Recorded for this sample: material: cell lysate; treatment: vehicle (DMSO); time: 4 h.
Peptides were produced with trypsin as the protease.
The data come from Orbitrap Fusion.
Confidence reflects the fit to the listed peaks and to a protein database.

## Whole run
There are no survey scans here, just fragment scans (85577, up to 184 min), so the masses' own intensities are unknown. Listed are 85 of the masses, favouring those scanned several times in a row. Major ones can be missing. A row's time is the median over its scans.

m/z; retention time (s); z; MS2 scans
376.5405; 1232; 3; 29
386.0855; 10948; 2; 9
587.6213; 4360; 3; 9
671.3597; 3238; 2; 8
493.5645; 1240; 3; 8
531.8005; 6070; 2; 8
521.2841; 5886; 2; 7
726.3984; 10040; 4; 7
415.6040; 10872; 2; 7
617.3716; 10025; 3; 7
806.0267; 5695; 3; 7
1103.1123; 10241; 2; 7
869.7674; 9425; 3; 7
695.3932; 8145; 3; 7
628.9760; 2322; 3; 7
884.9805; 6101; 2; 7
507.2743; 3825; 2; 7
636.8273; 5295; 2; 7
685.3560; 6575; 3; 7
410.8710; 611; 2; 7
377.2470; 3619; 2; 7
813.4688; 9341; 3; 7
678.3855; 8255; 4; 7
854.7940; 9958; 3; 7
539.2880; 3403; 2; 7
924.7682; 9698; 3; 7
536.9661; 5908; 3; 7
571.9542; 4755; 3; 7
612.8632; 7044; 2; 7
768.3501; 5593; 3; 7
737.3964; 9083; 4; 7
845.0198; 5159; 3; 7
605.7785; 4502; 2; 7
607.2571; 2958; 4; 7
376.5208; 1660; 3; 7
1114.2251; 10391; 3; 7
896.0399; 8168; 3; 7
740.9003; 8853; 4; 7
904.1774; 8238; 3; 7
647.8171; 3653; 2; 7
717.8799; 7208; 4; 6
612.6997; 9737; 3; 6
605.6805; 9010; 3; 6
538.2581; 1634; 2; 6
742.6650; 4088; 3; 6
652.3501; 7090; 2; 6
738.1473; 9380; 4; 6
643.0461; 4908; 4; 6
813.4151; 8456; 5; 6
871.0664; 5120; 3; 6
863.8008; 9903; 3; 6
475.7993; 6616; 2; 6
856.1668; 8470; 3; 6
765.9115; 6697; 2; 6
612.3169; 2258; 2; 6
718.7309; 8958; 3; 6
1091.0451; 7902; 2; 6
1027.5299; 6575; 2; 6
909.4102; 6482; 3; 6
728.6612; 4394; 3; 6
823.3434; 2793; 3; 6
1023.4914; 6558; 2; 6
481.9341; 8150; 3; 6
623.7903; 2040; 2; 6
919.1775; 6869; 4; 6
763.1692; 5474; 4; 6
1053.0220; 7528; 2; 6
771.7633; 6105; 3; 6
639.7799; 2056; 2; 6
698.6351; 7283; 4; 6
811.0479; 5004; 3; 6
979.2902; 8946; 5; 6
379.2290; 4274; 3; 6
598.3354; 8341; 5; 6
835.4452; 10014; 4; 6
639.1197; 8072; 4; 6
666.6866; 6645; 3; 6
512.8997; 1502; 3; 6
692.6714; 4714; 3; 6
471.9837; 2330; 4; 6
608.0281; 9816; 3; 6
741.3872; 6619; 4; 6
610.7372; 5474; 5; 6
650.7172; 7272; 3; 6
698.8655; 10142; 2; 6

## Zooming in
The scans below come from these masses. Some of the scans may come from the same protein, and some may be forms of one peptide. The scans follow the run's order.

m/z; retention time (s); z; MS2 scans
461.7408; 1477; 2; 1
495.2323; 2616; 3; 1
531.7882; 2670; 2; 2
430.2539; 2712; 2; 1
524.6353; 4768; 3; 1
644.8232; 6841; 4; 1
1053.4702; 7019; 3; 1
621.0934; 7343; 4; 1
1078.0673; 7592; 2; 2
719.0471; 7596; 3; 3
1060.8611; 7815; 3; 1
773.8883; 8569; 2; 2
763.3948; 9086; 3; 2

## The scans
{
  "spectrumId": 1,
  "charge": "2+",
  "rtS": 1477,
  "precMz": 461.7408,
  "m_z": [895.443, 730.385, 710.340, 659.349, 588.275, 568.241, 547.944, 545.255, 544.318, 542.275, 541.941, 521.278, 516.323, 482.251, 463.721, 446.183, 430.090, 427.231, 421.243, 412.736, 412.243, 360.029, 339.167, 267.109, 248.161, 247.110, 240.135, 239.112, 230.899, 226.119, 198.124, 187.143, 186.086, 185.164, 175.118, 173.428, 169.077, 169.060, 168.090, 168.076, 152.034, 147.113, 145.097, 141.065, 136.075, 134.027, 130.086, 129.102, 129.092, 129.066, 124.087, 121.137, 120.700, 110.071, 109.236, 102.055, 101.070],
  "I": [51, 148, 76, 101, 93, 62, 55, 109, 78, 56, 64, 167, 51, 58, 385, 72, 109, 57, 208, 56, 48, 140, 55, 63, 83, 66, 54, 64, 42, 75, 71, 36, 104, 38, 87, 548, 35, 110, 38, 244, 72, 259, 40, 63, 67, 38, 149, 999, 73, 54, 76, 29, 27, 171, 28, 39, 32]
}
Ranked matches: unidentified

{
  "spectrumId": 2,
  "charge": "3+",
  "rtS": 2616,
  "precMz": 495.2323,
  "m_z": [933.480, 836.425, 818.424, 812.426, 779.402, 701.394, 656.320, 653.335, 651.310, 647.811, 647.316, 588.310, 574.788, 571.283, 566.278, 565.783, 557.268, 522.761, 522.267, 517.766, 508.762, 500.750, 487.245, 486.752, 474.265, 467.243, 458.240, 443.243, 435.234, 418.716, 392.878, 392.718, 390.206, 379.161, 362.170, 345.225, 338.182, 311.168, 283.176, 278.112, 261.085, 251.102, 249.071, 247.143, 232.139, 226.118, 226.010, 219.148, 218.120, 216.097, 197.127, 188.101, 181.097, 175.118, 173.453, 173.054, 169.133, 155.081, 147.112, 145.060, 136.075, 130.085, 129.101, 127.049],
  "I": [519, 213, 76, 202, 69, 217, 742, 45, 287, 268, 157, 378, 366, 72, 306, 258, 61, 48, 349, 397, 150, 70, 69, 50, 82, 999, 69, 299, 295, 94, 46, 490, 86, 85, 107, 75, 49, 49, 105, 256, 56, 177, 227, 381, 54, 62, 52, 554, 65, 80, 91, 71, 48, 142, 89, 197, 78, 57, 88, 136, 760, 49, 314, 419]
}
Ranked matches:
1. GDYNTPGKESPYR (prob. 99%)
From: Glutamine--tRNA ligase (glnS, C0CXL0, [Clostridium] asparagiforme)
Peaks accounted for:
136.075,Imm-Y
145.060,a_2
155.081,internal PG
173.054,b_2
175.118,y_1
188.101,internal NT-CO
216.097,internal NT
218.120,y_3(2+)
278.112,internal YN
283.176,internal PGK
338.182,y_2
379.161,internal YNT
390.206,y_6(2+)
418.716,y_7(2+)
435.234,y_3
458.240,y_8-H2O(2+)
467.243,y_8(2+)
508.762,y_9-H2O(2+)
517.766,y_9(2+)
522.267,y_4
565.783,y_10-H2O(2+)
566.278,y_10-NH3(2+)
574.788,y_10(2+)
647.316,y_11-H2O(2+)
647.811,y_11-NH3(2+)
651.310,y_5
656.320,y_11(2+)
779.402,y_6
836.425,y_7
933.480,y_8

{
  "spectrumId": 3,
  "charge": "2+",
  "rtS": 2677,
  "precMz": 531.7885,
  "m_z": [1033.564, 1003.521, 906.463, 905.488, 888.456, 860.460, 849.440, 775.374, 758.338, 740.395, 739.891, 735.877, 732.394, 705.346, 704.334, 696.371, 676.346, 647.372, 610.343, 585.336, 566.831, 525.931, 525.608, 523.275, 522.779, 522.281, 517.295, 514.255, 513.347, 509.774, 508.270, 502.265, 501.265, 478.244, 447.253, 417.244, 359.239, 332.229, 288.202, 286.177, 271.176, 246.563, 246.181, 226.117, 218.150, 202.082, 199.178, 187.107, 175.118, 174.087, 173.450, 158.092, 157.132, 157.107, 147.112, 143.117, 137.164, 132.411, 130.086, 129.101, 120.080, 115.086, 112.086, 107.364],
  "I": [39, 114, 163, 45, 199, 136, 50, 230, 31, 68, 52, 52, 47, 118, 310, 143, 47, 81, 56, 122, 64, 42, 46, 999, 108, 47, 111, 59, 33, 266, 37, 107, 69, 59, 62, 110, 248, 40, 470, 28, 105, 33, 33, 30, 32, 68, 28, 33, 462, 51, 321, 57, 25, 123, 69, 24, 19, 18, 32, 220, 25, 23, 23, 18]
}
Ranked matches:
1. RGYTPEAIR (prob. 99%)
From: Glutamine--tRNA ligase (glnS, C0CXL0, [Clostridium] asparagiforme)
Peaks accounted for:
112.086,Imm-R-NH3
157.107,y_1-H2O
158.092,y_1-NH3
175.118,y_1
271.176,y_2-NH3
288.202,y_2
359.239,y_3
478.244,b_4
522.779,precursor-H2O(2+)
523.275,precursor-NH3(2+)
585.336,y_5
704.334,b_6
758.338,b_7-NH3
775.374,b_7
849.440,y_7
860.460,a_8
888.456,b_8
906.463,y_8

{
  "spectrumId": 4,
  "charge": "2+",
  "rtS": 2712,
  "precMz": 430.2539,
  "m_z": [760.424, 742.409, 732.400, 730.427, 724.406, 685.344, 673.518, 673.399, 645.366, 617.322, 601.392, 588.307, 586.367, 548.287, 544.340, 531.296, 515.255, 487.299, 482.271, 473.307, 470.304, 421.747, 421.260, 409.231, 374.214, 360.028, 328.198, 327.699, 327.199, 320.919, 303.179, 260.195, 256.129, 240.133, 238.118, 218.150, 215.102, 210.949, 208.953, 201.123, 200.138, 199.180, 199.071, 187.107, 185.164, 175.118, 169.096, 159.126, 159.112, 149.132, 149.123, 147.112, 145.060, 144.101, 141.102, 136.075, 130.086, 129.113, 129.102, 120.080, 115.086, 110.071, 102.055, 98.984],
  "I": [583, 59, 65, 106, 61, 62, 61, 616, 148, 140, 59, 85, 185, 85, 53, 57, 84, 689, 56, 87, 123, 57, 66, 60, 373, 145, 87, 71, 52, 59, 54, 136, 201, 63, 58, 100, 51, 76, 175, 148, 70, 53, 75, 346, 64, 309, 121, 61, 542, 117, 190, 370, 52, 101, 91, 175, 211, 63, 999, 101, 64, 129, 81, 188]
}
Ranked matches:
1. VSSVLAQR (prob. 99%)
From: Uncharacterized protein (CLOSTASPAR_06744, C0DBT7, [Clostridium] asparagiforme)
Peaks accounted for:
129.113,Imm-R
159.112,a_2
169.096,b_2-H2O
175.118,y_1
187.107,b_2
256.129,b_3-H2O
303.179,y_2
328.198,y_6-H2O(2+)
374.214,y_3
487.299,y_4
586.367,y_5
673.399,y_6
760.424,y_7

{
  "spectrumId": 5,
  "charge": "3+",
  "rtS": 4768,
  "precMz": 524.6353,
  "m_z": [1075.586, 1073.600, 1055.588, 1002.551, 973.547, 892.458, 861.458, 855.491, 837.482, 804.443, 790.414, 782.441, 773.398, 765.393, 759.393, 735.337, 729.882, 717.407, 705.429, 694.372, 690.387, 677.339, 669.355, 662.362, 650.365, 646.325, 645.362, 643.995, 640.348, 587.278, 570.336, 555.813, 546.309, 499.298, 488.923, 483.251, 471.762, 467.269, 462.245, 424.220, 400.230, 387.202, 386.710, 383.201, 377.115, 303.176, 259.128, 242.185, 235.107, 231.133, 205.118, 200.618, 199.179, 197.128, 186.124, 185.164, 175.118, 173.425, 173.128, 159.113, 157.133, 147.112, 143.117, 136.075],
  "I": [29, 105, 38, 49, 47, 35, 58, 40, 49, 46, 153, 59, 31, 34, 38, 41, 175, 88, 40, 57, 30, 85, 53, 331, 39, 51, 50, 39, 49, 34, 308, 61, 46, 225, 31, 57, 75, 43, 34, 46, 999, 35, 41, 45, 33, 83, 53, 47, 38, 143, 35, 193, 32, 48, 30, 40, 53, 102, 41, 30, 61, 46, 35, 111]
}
Ranked matches:
1. LKTPVTAGSFAVPAGR (prob. 99%)
From: Adenine deaminase (ade, C0D8Q1, [Clostridium] asparagiforme)
Peaks accounted for:
175.118,y_1
197.128,internal PV
200.618,y_4(2+)
235.107,internal SF
242.185,b_2
303.176,y_3
383.201,y_4-NH3
400.230,y_4
499.298,y_5
570.336,y_6
662.362,b_14-NH3(2+)
690.387,b_15-H2O(2+)
717.407,y_7
804.443,y_8
837.482,b_9-H2O
855.491,b_9
861.458,y_9
1002.551,b_10
1055.588,b_11-H2O
1073.600,b_11

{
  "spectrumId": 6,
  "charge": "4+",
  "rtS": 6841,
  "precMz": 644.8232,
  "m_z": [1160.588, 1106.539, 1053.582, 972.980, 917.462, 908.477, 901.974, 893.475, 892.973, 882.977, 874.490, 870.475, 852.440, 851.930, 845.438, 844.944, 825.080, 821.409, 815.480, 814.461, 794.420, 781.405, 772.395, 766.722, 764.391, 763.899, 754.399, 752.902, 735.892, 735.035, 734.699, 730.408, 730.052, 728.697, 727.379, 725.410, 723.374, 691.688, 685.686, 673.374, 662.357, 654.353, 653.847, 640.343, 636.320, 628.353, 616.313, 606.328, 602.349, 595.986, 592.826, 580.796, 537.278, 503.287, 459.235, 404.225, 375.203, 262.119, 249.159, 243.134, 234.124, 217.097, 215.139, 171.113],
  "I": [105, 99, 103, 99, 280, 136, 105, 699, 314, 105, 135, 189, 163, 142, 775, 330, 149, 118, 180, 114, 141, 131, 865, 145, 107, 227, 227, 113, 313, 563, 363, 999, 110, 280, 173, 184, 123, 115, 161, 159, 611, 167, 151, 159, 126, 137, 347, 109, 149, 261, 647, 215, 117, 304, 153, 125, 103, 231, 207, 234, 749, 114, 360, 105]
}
Ranked matches:
1. NFIEQEIDKDLASGVYNHVQTR (prob. 99%)
From: Glutamine--tRNA ligase (glnS, C0CXL0, [Clostridium] asparagiforme)
Peaks accounted for:
234.124,a_2
262.119,b_2
375.203,b_3
404.225,y_3
459.235,y_7(2+)
503.287,y_4
537.278,y_9(2+)
580.796,y_10(2+)
616.313,y_11(2+)
691.688,y_18(3+)
734.699,y_19(3+)
735.035,y_19(3+) isotope
754.399,y_6
772.395,y_20(3+)
794.420,y_14(2+)
821.409,y_21(3+)
851.930,y_15(2+)
852.440,y_15(2+) isotope
908.477,y_16(2+)
917.462,y_7
1160.588,y_10

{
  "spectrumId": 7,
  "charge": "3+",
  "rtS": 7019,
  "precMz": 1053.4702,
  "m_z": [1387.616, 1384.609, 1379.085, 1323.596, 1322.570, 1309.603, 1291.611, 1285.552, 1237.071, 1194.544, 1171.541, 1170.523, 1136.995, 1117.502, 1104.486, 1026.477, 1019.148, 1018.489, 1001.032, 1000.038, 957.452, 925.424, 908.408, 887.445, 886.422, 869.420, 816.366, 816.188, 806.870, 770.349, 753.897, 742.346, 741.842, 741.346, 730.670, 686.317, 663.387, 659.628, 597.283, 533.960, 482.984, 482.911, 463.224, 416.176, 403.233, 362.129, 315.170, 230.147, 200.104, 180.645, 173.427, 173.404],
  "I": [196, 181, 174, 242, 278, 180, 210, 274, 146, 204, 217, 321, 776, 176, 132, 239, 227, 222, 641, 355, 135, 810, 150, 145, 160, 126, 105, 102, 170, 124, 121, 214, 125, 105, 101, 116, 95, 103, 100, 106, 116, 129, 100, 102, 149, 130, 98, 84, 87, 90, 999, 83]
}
Ranked matches: unidentified

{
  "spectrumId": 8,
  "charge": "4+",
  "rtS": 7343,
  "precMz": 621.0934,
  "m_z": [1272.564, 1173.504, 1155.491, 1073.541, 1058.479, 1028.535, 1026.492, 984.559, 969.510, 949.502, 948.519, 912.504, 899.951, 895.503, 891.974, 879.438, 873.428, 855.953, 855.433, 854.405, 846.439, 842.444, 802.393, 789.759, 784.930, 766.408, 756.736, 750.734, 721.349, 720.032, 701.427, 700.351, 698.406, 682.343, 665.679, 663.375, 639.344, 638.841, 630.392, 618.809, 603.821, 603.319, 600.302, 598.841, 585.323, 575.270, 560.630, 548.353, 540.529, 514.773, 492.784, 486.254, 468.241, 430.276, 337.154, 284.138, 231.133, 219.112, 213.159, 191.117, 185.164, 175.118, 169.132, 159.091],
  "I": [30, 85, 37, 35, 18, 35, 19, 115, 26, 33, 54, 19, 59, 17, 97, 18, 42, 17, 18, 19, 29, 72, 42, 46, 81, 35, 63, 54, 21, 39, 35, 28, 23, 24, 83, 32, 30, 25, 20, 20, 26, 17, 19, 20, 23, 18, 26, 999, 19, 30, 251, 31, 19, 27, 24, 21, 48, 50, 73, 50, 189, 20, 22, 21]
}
Ranked matches:
1. LVEDKIVDGWDDPRLVSIAALR as its M+1 isotope (prob. 99%)
From: Glutamine--tRNA ligase (glnS, C0CXL0, [Clostridium] asparagiforme)
Peaks accounted for:
159.091,Imm-W
175.118,y_1
185.164,a_2
213.159,b_2
430.276,y_4
486.254,internal EDKI
548.353,y_10(2+)
585.323,b_5
630.392,y_6
663.375,y_12(2+)
698.406,b_6
756.736,y_20(3+)
784.930,y_14(2+)
789.759,y_21(3+)
842.444,y_15(2+)
891.974,y_16(2+)
912.504,b_8
948.519,y_17(2+)

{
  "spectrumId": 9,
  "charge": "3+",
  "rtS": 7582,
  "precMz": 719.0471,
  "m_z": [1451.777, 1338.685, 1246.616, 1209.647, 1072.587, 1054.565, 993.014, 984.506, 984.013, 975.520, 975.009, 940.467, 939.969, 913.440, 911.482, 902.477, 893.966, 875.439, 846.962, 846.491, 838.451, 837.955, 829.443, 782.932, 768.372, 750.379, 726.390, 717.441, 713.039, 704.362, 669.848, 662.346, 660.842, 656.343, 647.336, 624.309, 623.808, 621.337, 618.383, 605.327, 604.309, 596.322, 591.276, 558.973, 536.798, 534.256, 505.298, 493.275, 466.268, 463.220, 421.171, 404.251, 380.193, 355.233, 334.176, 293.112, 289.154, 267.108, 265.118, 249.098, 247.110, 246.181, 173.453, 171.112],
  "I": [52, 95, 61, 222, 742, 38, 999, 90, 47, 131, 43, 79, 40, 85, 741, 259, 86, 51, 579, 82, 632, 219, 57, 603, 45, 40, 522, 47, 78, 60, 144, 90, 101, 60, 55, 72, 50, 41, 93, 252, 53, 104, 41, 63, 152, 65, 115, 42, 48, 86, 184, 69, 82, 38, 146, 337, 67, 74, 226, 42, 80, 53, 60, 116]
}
Ranked matches:
1. GIYEQLLEHPEEVITGTVK (prob. 99%)
From: SEC-C domain-containing protein (CLOSTASPAR_04402, C0D556, [Clostridium] asparagiforme)
Peaks accounted for:
171.112,b_2
246.181,y_2
249.098,internal EH-H2O
265.118,internal YE-CO
267.108,internal EH
293.112,internal YE
334.176,b_3
355.233,internal QLL
380.193,internal LEH
404.251,y_4
421.171,internal YEQ
463.220,b_4
493.275,internal LLEH
505.298,y_5
534.256,internal IYEQ
536.798,y_10(2+)
591.276,b_5
596.322,y_11-H2O(2+)
605.327,y_11(2+)
618.383,y_6
660.842,y_12-H2O(2+)
662.346,y_17(3+)
669.848,y_12(2+)
704.362,b_6
713.039,precursor-H2O(3+)
726.390,y_13(2+)
782.932,y_14(2+)
837.955,y_15-H2O(2+)
838.451,y_15-NH3(2+)
846.491,y_8
846.962,y_15(2+)
902.477,y_16-H2O(2+)
911.482,y_16(2+)
984.013,y_17-H2O(2+)
984.506,y_17-NH3(2+)
993.014,y_17(2+)
1072.587,y_10
1209.647,y_11
1338.685,y_12
1451.777,y_13

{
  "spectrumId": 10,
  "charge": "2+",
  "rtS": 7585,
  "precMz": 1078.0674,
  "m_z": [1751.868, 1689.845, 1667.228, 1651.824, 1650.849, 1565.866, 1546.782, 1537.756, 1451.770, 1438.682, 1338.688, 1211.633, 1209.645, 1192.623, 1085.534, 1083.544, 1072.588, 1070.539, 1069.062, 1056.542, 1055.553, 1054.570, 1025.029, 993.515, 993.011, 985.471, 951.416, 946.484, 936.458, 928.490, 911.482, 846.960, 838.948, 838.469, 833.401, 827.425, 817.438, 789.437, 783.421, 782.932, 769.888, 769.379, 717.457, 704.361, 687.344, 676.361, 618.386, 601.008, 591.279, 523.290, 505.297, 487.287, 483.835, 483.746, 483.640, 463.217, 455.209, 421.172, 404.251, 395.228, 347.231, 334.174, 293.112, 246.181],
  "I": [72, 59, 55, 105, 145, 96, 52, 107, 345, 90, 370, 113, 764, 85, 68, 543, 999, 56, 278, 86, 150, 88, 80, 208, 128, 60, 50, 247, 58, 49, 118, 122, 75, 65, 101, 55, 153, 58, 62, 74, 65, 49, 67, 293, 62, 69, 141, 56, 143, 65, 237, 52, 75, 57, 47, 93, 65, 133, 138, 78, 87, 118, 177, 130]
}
The same neutral mass as scan 9, at another charge and at about the same time. The peaks in common include that scan's y_10, y_11, y_12, y_13, y_14(2+), y_15(2+), y_16(2+) and y_17(2+).
Ranked matches:
1. GIYEQLLEHPEEVITGTVK (prob. 99%)
From: SEC-C domain-containing protein (CLOSTASPAR_04402, C0D556, [Clostridium] asparagiforme)
Peaks accounted for:
246.181,y_2
293.112,internal YE
334.174,b_3
347.231,y_3
404.251,y_4
421.172,internal YEQ
463.217,b_4
487.287,y_5-H2O
505.297,y_5
591.279,b_5
618.386,y_6
676.361,a_6
704.361,b_6
717.457,y_7
769.379,b_13(2+)
782.932,y_14(2+)
817.438,b_7
846.960,y_15(2+)
911.482,y_16(2+)
946.484,b_8
993.011,y_17(2+)
993.515,y_17(2+) isotope
1054.570,y_10-H2O
1055.553,y_10-NH3
1069.062,precursor-H2O(2+)
1072.588,y_10
1083.544,b_9
1192.623,y_11-NH3
1209.645,y_11
1338.688,y_12
1438.682,b_12
1451.770,y_13
1537.756,b_13
1650.849,b_14
1751.868,b_15

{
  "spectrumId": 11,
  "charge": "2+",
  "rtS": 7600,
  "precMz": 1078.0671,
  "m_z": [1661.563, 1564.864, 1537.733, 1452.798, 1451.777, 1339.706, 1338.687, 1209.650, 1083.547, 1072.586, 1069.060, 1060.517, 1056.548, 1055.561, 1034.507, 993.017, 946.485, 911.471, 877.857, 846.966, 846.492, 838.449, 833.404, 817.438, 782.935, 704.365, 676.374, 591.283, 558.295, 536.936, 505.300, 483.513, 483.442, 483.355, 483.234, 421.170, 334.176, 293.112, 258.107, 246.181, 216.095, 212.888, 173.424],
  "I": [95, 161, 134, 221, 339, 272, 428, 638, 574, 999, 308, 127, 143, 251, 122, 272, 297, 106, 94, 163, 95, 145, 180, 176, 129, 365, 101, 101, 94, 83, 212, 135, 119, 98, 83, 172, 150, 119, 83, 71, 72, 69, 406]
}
The same neutral mass as scan 9, at another charge and at about the same time. The peaks in common include that scan's y_10, y_11, y_12, y_13, y_14(2+), y_15(2+), y_16(2+) and y_17(2+).
Ranked matches:
1. GIYEQLLEHPEEVITGTVK (prob. 99%)
From: SEC-C domain-containing protein (CLOSTASPAR_04402, C0D556, [Clostridium] asparagiforme)
Peaks accounted for:
246.181,y_2
258.107,internal EQ
293.112,internal YE
334.176,b_3
421.170,internal YEQ
505.300,y_5
591.283,b_5
704.365,b_6
782.935,y_14(2+)
817.438,b_7
838.449,y_15-NH3(2+)
846.492,y_8
846.966,y_15(2+)
911.471,y_16(2+)
946.485,b_8
993.017,y_17(2+)
1055.561,y_10-NH3
1069.060,precursor-H2O(2+)
1072.586,y_10
1083.547,b_9
1209.650,y_11
1338.687,y_12
1451.777,y_13
1537.733,b_13
1564.864,y_14

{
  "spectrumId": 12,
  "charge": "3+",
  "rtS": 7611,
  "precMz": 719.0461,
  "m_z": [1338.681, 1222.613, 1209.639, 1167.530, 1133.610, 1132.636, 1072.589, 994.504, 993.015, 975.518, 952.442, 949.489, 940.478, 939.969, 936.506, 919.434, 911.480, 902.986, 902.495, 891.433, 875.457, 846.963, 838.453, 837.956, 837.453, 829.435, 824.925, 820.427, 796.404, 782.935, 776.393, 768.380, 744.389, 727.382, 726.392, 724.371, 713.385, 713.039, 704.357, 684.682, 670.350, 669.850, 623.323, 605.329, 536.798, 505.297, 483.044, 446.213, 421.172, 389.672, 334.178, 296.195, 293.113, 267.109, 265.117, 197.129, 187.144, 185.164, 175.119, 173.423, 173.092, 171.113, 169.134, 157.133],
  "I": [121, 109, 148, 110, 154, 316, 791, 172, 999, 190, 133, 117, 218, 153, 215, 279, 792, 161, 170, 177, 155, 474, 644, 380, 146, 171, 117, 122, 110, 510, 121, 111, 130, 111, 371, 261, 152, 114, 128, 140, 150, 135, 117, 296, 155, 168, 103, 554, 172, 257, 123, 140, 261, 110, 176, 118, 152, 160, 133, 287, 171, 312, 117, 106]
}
The same precursor as scan 9 and at about the same time. The peaks in common include scan 9's y_11(2+), y_12, y_12(2+), y_13(2+), y_14(2+), y_15(2+), y_16(2+) and y_17(2+).
Ranked matches:
1. GIYEQLLEHPEEVITGTVK (prob. 99%)
From: SEC-C domain-containing protein (CLOSTASPAR_04402, C0D556, [Clostridium] asparagiforme)
Peaks accounted for:
171.113,b_2
265.117,internal YE-CO
267.109,internal EH
293.113,internal YE
334.178,b_3
421.172,internal YEQ
505.297,y_5
536.798,y_10(2+)
605.329,y_11(2+)
669.850,y_12(2+)
670.350,y_12(2+) isotope
704.357,b_6
713.039,precursor-H2O(3+)
726.392,y_13(2+)
782.935,y_14(2+)
837.956,y_15-H2O(2+)
838.453,y_15-NH3(2+)
846.963,y_15(2+)
911.480,y_16(2+)
993.015,y_17(2+)
1072.589,y_10
1209.639,y_11
1338.681,y_12

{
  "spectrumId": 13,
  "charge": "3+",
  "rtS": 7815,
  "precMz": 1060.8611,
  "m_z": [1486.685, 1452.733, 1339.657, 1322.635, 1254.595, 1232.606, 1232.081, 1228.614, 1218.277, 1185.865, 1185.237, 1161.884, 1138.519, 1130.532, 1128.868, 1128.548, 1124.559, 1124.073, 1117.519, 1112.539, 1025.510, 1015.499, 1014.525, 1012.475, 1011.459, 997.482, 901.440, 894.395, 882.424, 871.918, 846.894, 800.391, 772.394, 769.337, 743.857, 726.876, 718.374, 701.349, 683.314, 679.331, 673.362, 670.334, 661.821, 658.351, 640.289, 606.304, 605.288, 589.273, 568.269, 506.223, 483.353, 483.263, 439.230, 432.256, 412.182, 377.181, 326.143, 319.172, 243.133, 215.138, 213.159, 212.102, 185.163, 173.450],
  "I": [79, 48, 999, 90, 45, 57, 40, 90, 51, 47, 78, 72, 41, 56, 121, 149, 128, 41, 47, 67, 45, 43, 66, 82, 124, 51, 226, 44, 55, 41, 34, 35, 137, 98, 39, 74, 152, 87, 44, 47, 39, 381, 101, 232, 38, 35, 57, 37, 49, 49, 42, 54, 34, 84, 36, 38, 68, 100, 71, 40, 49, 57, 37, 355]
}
Ranked matches:
1. LVIDNYPEGQVEELEIPNNLENPELGSR (prob. 90%)
From: Glutamine--tRNA ligase (glnS, C0CXL0, [Clostridium] asparagiforme)
Peaks accounted for:
185.163,a_2
212.102,internal PN
213.159,b_2
215.138,internal EL-CO
243.133,internal EL
319.172,y_3
326.143,internal PNN
412.182,internal PEGQ
432.256,y_4
439.230,internal IPNN
506.223,internal IDNY
568.269,internal PNNLE
640.289,internal PEGQVE
658.351,y_6
661.821,y_12-NH3(2+)
670.334,y_12(2+)
701.349,b_6-NH3
718.374,b_6
726.876,y_13(2+)
772.394,y_7
901.440,y_8
997.482,y_9-NH3
1014.525,y_9
1112.539,b_10-NH3
1128.548,y_10
1228.614,b_11
1232.081,y_22(2+)
1322.635,y_12-NH3
1339.657,y_12
1452.733,y_13
1486.685,b_13

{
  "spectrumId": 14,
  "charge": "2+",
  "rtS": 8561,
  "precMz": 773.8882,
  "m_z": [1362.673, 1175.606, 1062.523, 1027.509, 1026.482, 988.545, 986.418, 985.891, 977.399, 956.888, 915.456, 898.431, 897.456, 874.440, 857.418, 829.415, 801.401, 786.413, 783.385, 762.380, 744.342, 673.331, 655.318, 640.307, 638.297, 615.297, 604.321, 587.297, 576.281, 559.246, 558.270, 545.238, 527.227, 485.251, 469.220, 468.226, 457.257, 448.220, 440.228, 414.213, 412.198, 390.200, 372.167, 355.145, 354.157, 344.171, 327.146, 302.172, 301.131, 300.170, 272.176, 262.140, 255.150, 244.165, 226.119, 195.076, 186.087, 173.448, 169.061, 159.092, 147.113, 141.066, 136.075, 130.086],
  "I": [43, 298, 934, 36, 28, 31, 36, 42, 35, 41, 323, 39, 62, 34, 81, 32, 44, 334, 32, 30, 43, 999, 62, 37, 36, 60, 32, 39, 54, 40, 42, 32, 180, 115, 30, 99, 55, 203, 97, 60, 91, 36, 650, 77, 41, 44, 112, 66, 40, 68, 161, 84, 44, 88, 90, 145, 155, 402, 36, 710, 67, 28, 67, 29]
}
Ranked matches:
1. ANWLFELPQWDK (prob. 99%)
From: SEC-C domain-containing protein (CLOSTASPAR_04402, C0D556, [Clostridium] asparagiforme)
Peaks accounted for:
130.086,y_1-NH3
147.113,y_1
159.092,Imm-W
169.061,b_2-NH3
186.087,b_2
226.119,internal PQ
262.140,y_2
272.176,internal WL-CO
300.170,internal WL
301.131,internal NW
344.171,a_3
354.157,b_3-H2O
372.167,b_3
390.200,internal LFE
412.198,internal PQW
414.213,internal NWL
448.220,y_3
457.257,a_4
468.226,b_4-NH3
485.251,b_4
527.227,internal PQWD
558.270,y_4-H2O
559.246,y_4-NH3
576.281,y_4
615.297,b_5-NH3
655.318,y_5-H2O
673.331,y_5
744.342,b_6-NH3
786.413,y_6
857.418,b_7-NH3
874.440,b_7
898.431,y_7-NH3
915.456,y_7
1062.523,y_8
1175.606,y_9

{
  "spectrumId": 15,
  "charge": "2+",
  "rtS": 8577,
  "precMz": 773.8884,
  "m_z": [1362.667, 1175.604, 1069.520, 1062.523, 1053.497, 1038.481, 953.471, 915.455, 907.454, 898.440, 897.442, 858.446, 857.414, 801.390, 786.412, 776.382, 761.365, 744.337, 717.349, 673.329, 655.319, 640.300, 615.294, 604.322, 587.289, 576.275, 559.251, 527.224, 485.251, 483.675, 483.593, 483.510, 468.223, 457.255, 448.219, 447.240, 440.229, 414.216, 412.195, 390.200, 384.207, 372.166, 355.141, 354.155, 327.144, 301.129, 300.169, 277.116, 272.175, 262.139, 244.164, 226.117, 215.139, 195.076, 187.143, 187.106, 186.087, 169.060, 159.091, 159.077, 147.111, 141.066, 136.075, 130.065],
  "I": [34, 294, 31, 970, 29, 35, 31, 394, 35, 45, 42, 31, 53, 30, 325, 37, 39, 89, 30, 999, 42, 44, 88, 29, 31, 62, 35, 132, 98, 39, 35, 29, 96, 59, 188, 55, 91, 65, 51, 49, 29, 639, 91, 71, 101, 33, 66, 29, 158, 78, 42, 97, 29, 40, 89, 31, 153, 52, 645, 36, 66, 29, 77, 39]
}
The same precursor as scan 14 and at about the same time. The peaks in common include that scan's y_2, y_3, y_4, y_5, y_6, y_7, y_8 and y_9.
Ranked matches:
1. ANWLFELPQWDK (prob. 99%)
From: SEC-C domain-containing protein (CLOSTASPAR_04402, C0D556, [Clostridium] asparagiforme)
Peaks accounted for:
147.111,y_1
159.091,Imm-W
169.060,b_2-NH3
186.087,b_2
226.117,internal PQ
262.139,y_2
272.175,internal WL-CO
277.116,internal FE
300.169,internal WL
301.129,internal NW
354.155,b_3-H2O
355.141,b_3-NH3
372.166,b_3
390.200,internal LFE
412.195,internal PQW
447.240,internal WLF
448.219,y_3
457.255,a_4
468.223,b_4-NH3
485.251,b_4
527.224,internal PQWD
559.251,y_4-NH3
576.275,y_4
615.294,b_5-NH3
655.319,y_5-H2O
673.329,y_5
744.337,b_6-NH3
761.365,b_6
786.412,y_6
857.414,b_7-NH3
897.442,y_7-H2O
898.440,y_7-H2O isotope
915.455,y_7
1062.523,y_8
1175.604,y_9

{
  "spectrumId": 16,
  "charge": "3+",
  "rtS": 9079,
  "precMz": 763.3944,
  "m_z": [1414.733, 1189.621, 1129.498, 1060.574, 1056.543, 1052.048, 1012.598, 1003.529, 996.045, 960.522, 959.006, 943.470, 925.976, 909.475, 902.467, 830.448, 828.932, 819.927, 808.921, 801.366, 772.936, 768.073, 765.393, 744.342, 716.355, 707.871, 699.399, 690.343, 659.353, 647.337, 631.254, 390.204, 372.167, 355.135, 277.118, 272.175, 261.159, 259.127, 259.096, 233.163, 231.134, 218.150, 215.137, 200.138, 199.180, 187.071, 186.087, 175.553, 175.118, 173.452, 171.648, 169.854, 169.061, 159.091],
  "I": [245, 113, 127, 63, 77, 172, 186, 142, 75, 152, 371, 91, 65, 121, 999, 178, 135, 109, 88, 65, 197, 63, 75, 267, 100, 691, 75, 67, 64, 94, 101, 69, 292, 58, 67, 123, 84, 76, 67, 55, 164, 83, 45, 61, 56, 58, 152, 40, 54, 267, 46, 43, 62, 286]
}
Relative to scan 15, the neutral mass is about 741.40 Da heavier. Shared peaks include scan 15's b_2 and b_3. Shifted by that mass: that scan's y_3 to 1189.621 (y_9 here), y_5 to 1414.733 (y_11 here).
Ranked matches:
1. ANWLFELPQWDKILTEER (prob. 99%)
From: SEC-C domain-containing protein (CLOSTASPAR_04402, C0D556, [Clostridium] asparagiforme)
Peaks accounted for:
159.091,Imm-W
169.061,b_2-NH3
175.118,y_1
186.087,b_2
215.137,internal LT
233.163,internal LF-CO
261.159,internal LF
277.118,internal FE
355.135,b_3-NH3
372.167,b_3
390.204,internal LFE
647.337,y_5
707.871,y_11(2+)
744.342,b_6-NH3
819.927,y_13-H2O(2+)
828.932,y_13(2+)
902.467,y_14(2+)
959.006,y_15(2+)
1052.048,y_16(2+)
1189.621,y_9
1414.733,y_11

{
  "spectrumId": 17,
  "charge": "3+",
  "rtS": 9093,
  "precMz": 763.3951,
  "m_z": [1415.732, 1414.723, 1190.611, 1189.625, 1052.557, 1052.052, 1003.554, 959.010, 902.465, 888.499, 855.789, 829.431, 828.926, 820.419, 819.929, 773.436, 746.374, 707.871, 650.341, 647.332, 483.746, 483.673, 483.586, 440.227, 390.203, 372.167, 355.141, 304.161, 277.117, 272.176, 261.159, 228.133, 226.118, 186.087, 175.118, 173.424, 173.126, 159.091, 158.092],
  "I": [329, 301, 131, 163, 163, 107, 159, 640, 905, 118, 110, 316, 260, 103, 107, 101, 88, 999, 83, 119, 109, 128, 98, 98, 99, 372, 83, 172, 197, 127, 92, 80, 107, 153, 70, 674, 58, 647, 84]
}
The same precursor as scan 16 and at about the same time. The peaks in common include scan 16's y_5, y_9, y_11, y_11(2+), y_13(2+), y_14(2+), y_15(2+) and y_16(2+).
Ranked matches:
1. ANWLFELPQWDKILTEER (prob. 99%)
From: SEC-C domain-containing protein (CLOSTASPAR_04402, C0D556, [Clostridium] asparagiforme)
Peaks accounted for:
158.092,a_2
159.091,Imm-W
175.118,y_1
186.087,b_2
226.118,internal PQ
261.159,internal LF
277.117,internal FE
304.161,y_2
355.141,b_3-NH3
372.167,b_3
390.203,internal LFE
647.332,y_5
650.341,y_10-H2O(2+)
707.871,y_11(2+)
819.929,y_13-H2O(2+)
820.419,y_13-NH3(2+)
828.926,y_13(2+)
829.431,y_13(2+) isotope
888.499,y_7
902.465,y_14(2+)
959.010,y_15(2+)
1003.554,y_8
1052.052,y_16(2+)
1052.557,y_16(2+) isotope
1189.625,y_9
1414.723,y_11
1415.732,y_11 isotope

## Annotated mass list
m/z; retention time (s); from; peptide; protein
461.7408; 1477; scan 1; unknown; -
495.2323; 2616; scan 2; GDYNTPGKESPYR; glnS
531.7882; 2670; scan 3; RGYTPEAIR; glnS
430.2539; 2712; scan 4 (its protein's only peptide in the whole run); VSSVLAQR; Uncharacterized protein (C0DBT7) (rests on one peptide)
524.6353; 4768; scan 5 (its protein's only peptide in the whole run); LKTPVTAGSFAVPAGR; ade (rests on one peptide)
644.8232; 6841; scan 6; NFIEQEIDKDLASGVYNHVQTR; glnS
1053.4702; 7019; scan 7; unknown; -
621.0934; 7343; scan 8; LVEDKIVDGWDDPRLVSIAALR as its M+1 isotope; glnS
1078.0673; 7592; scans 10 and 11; GIYEQLLEHPEEVITGTVK; SEC-C domain-containing protein (C0D556)
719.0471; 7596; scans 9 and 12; GIYEQLLEHPEEVITGTVK; SEC-C domain-containing protein (C0D556)
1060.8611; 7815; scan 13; LVIDNYPEGQVEELEIPNNLENPELGSR; glnS
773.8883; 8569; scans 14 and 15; ANWLFELPQWDK; SEC-C domain-containing protein (C0D556)
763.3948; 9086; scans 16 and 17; ANWLFELPQWDKILTEER; SEC-C domain-containing protein (C0D556)

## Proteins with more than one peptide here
- Scans 2, 3, 6, 8 and 13: 5 peptides of Glutamine--tRNA ligase (glnS, C0CXL0, [Clostridium] asparagiforme). These scans cover residues 46-67, 171-183, 313-334, 336-344 and 388-415 of its 471 residues.
- Scans 9, 10, 11, 12, 14, 15, 16 and 17: 3 peptides of SEC-C domain-containing protein (CLOSTASPAR_04402, C0D556, [Clostridium] asparagiforme). These scans cover residues 57-75 and 133-150 of its 192 residues.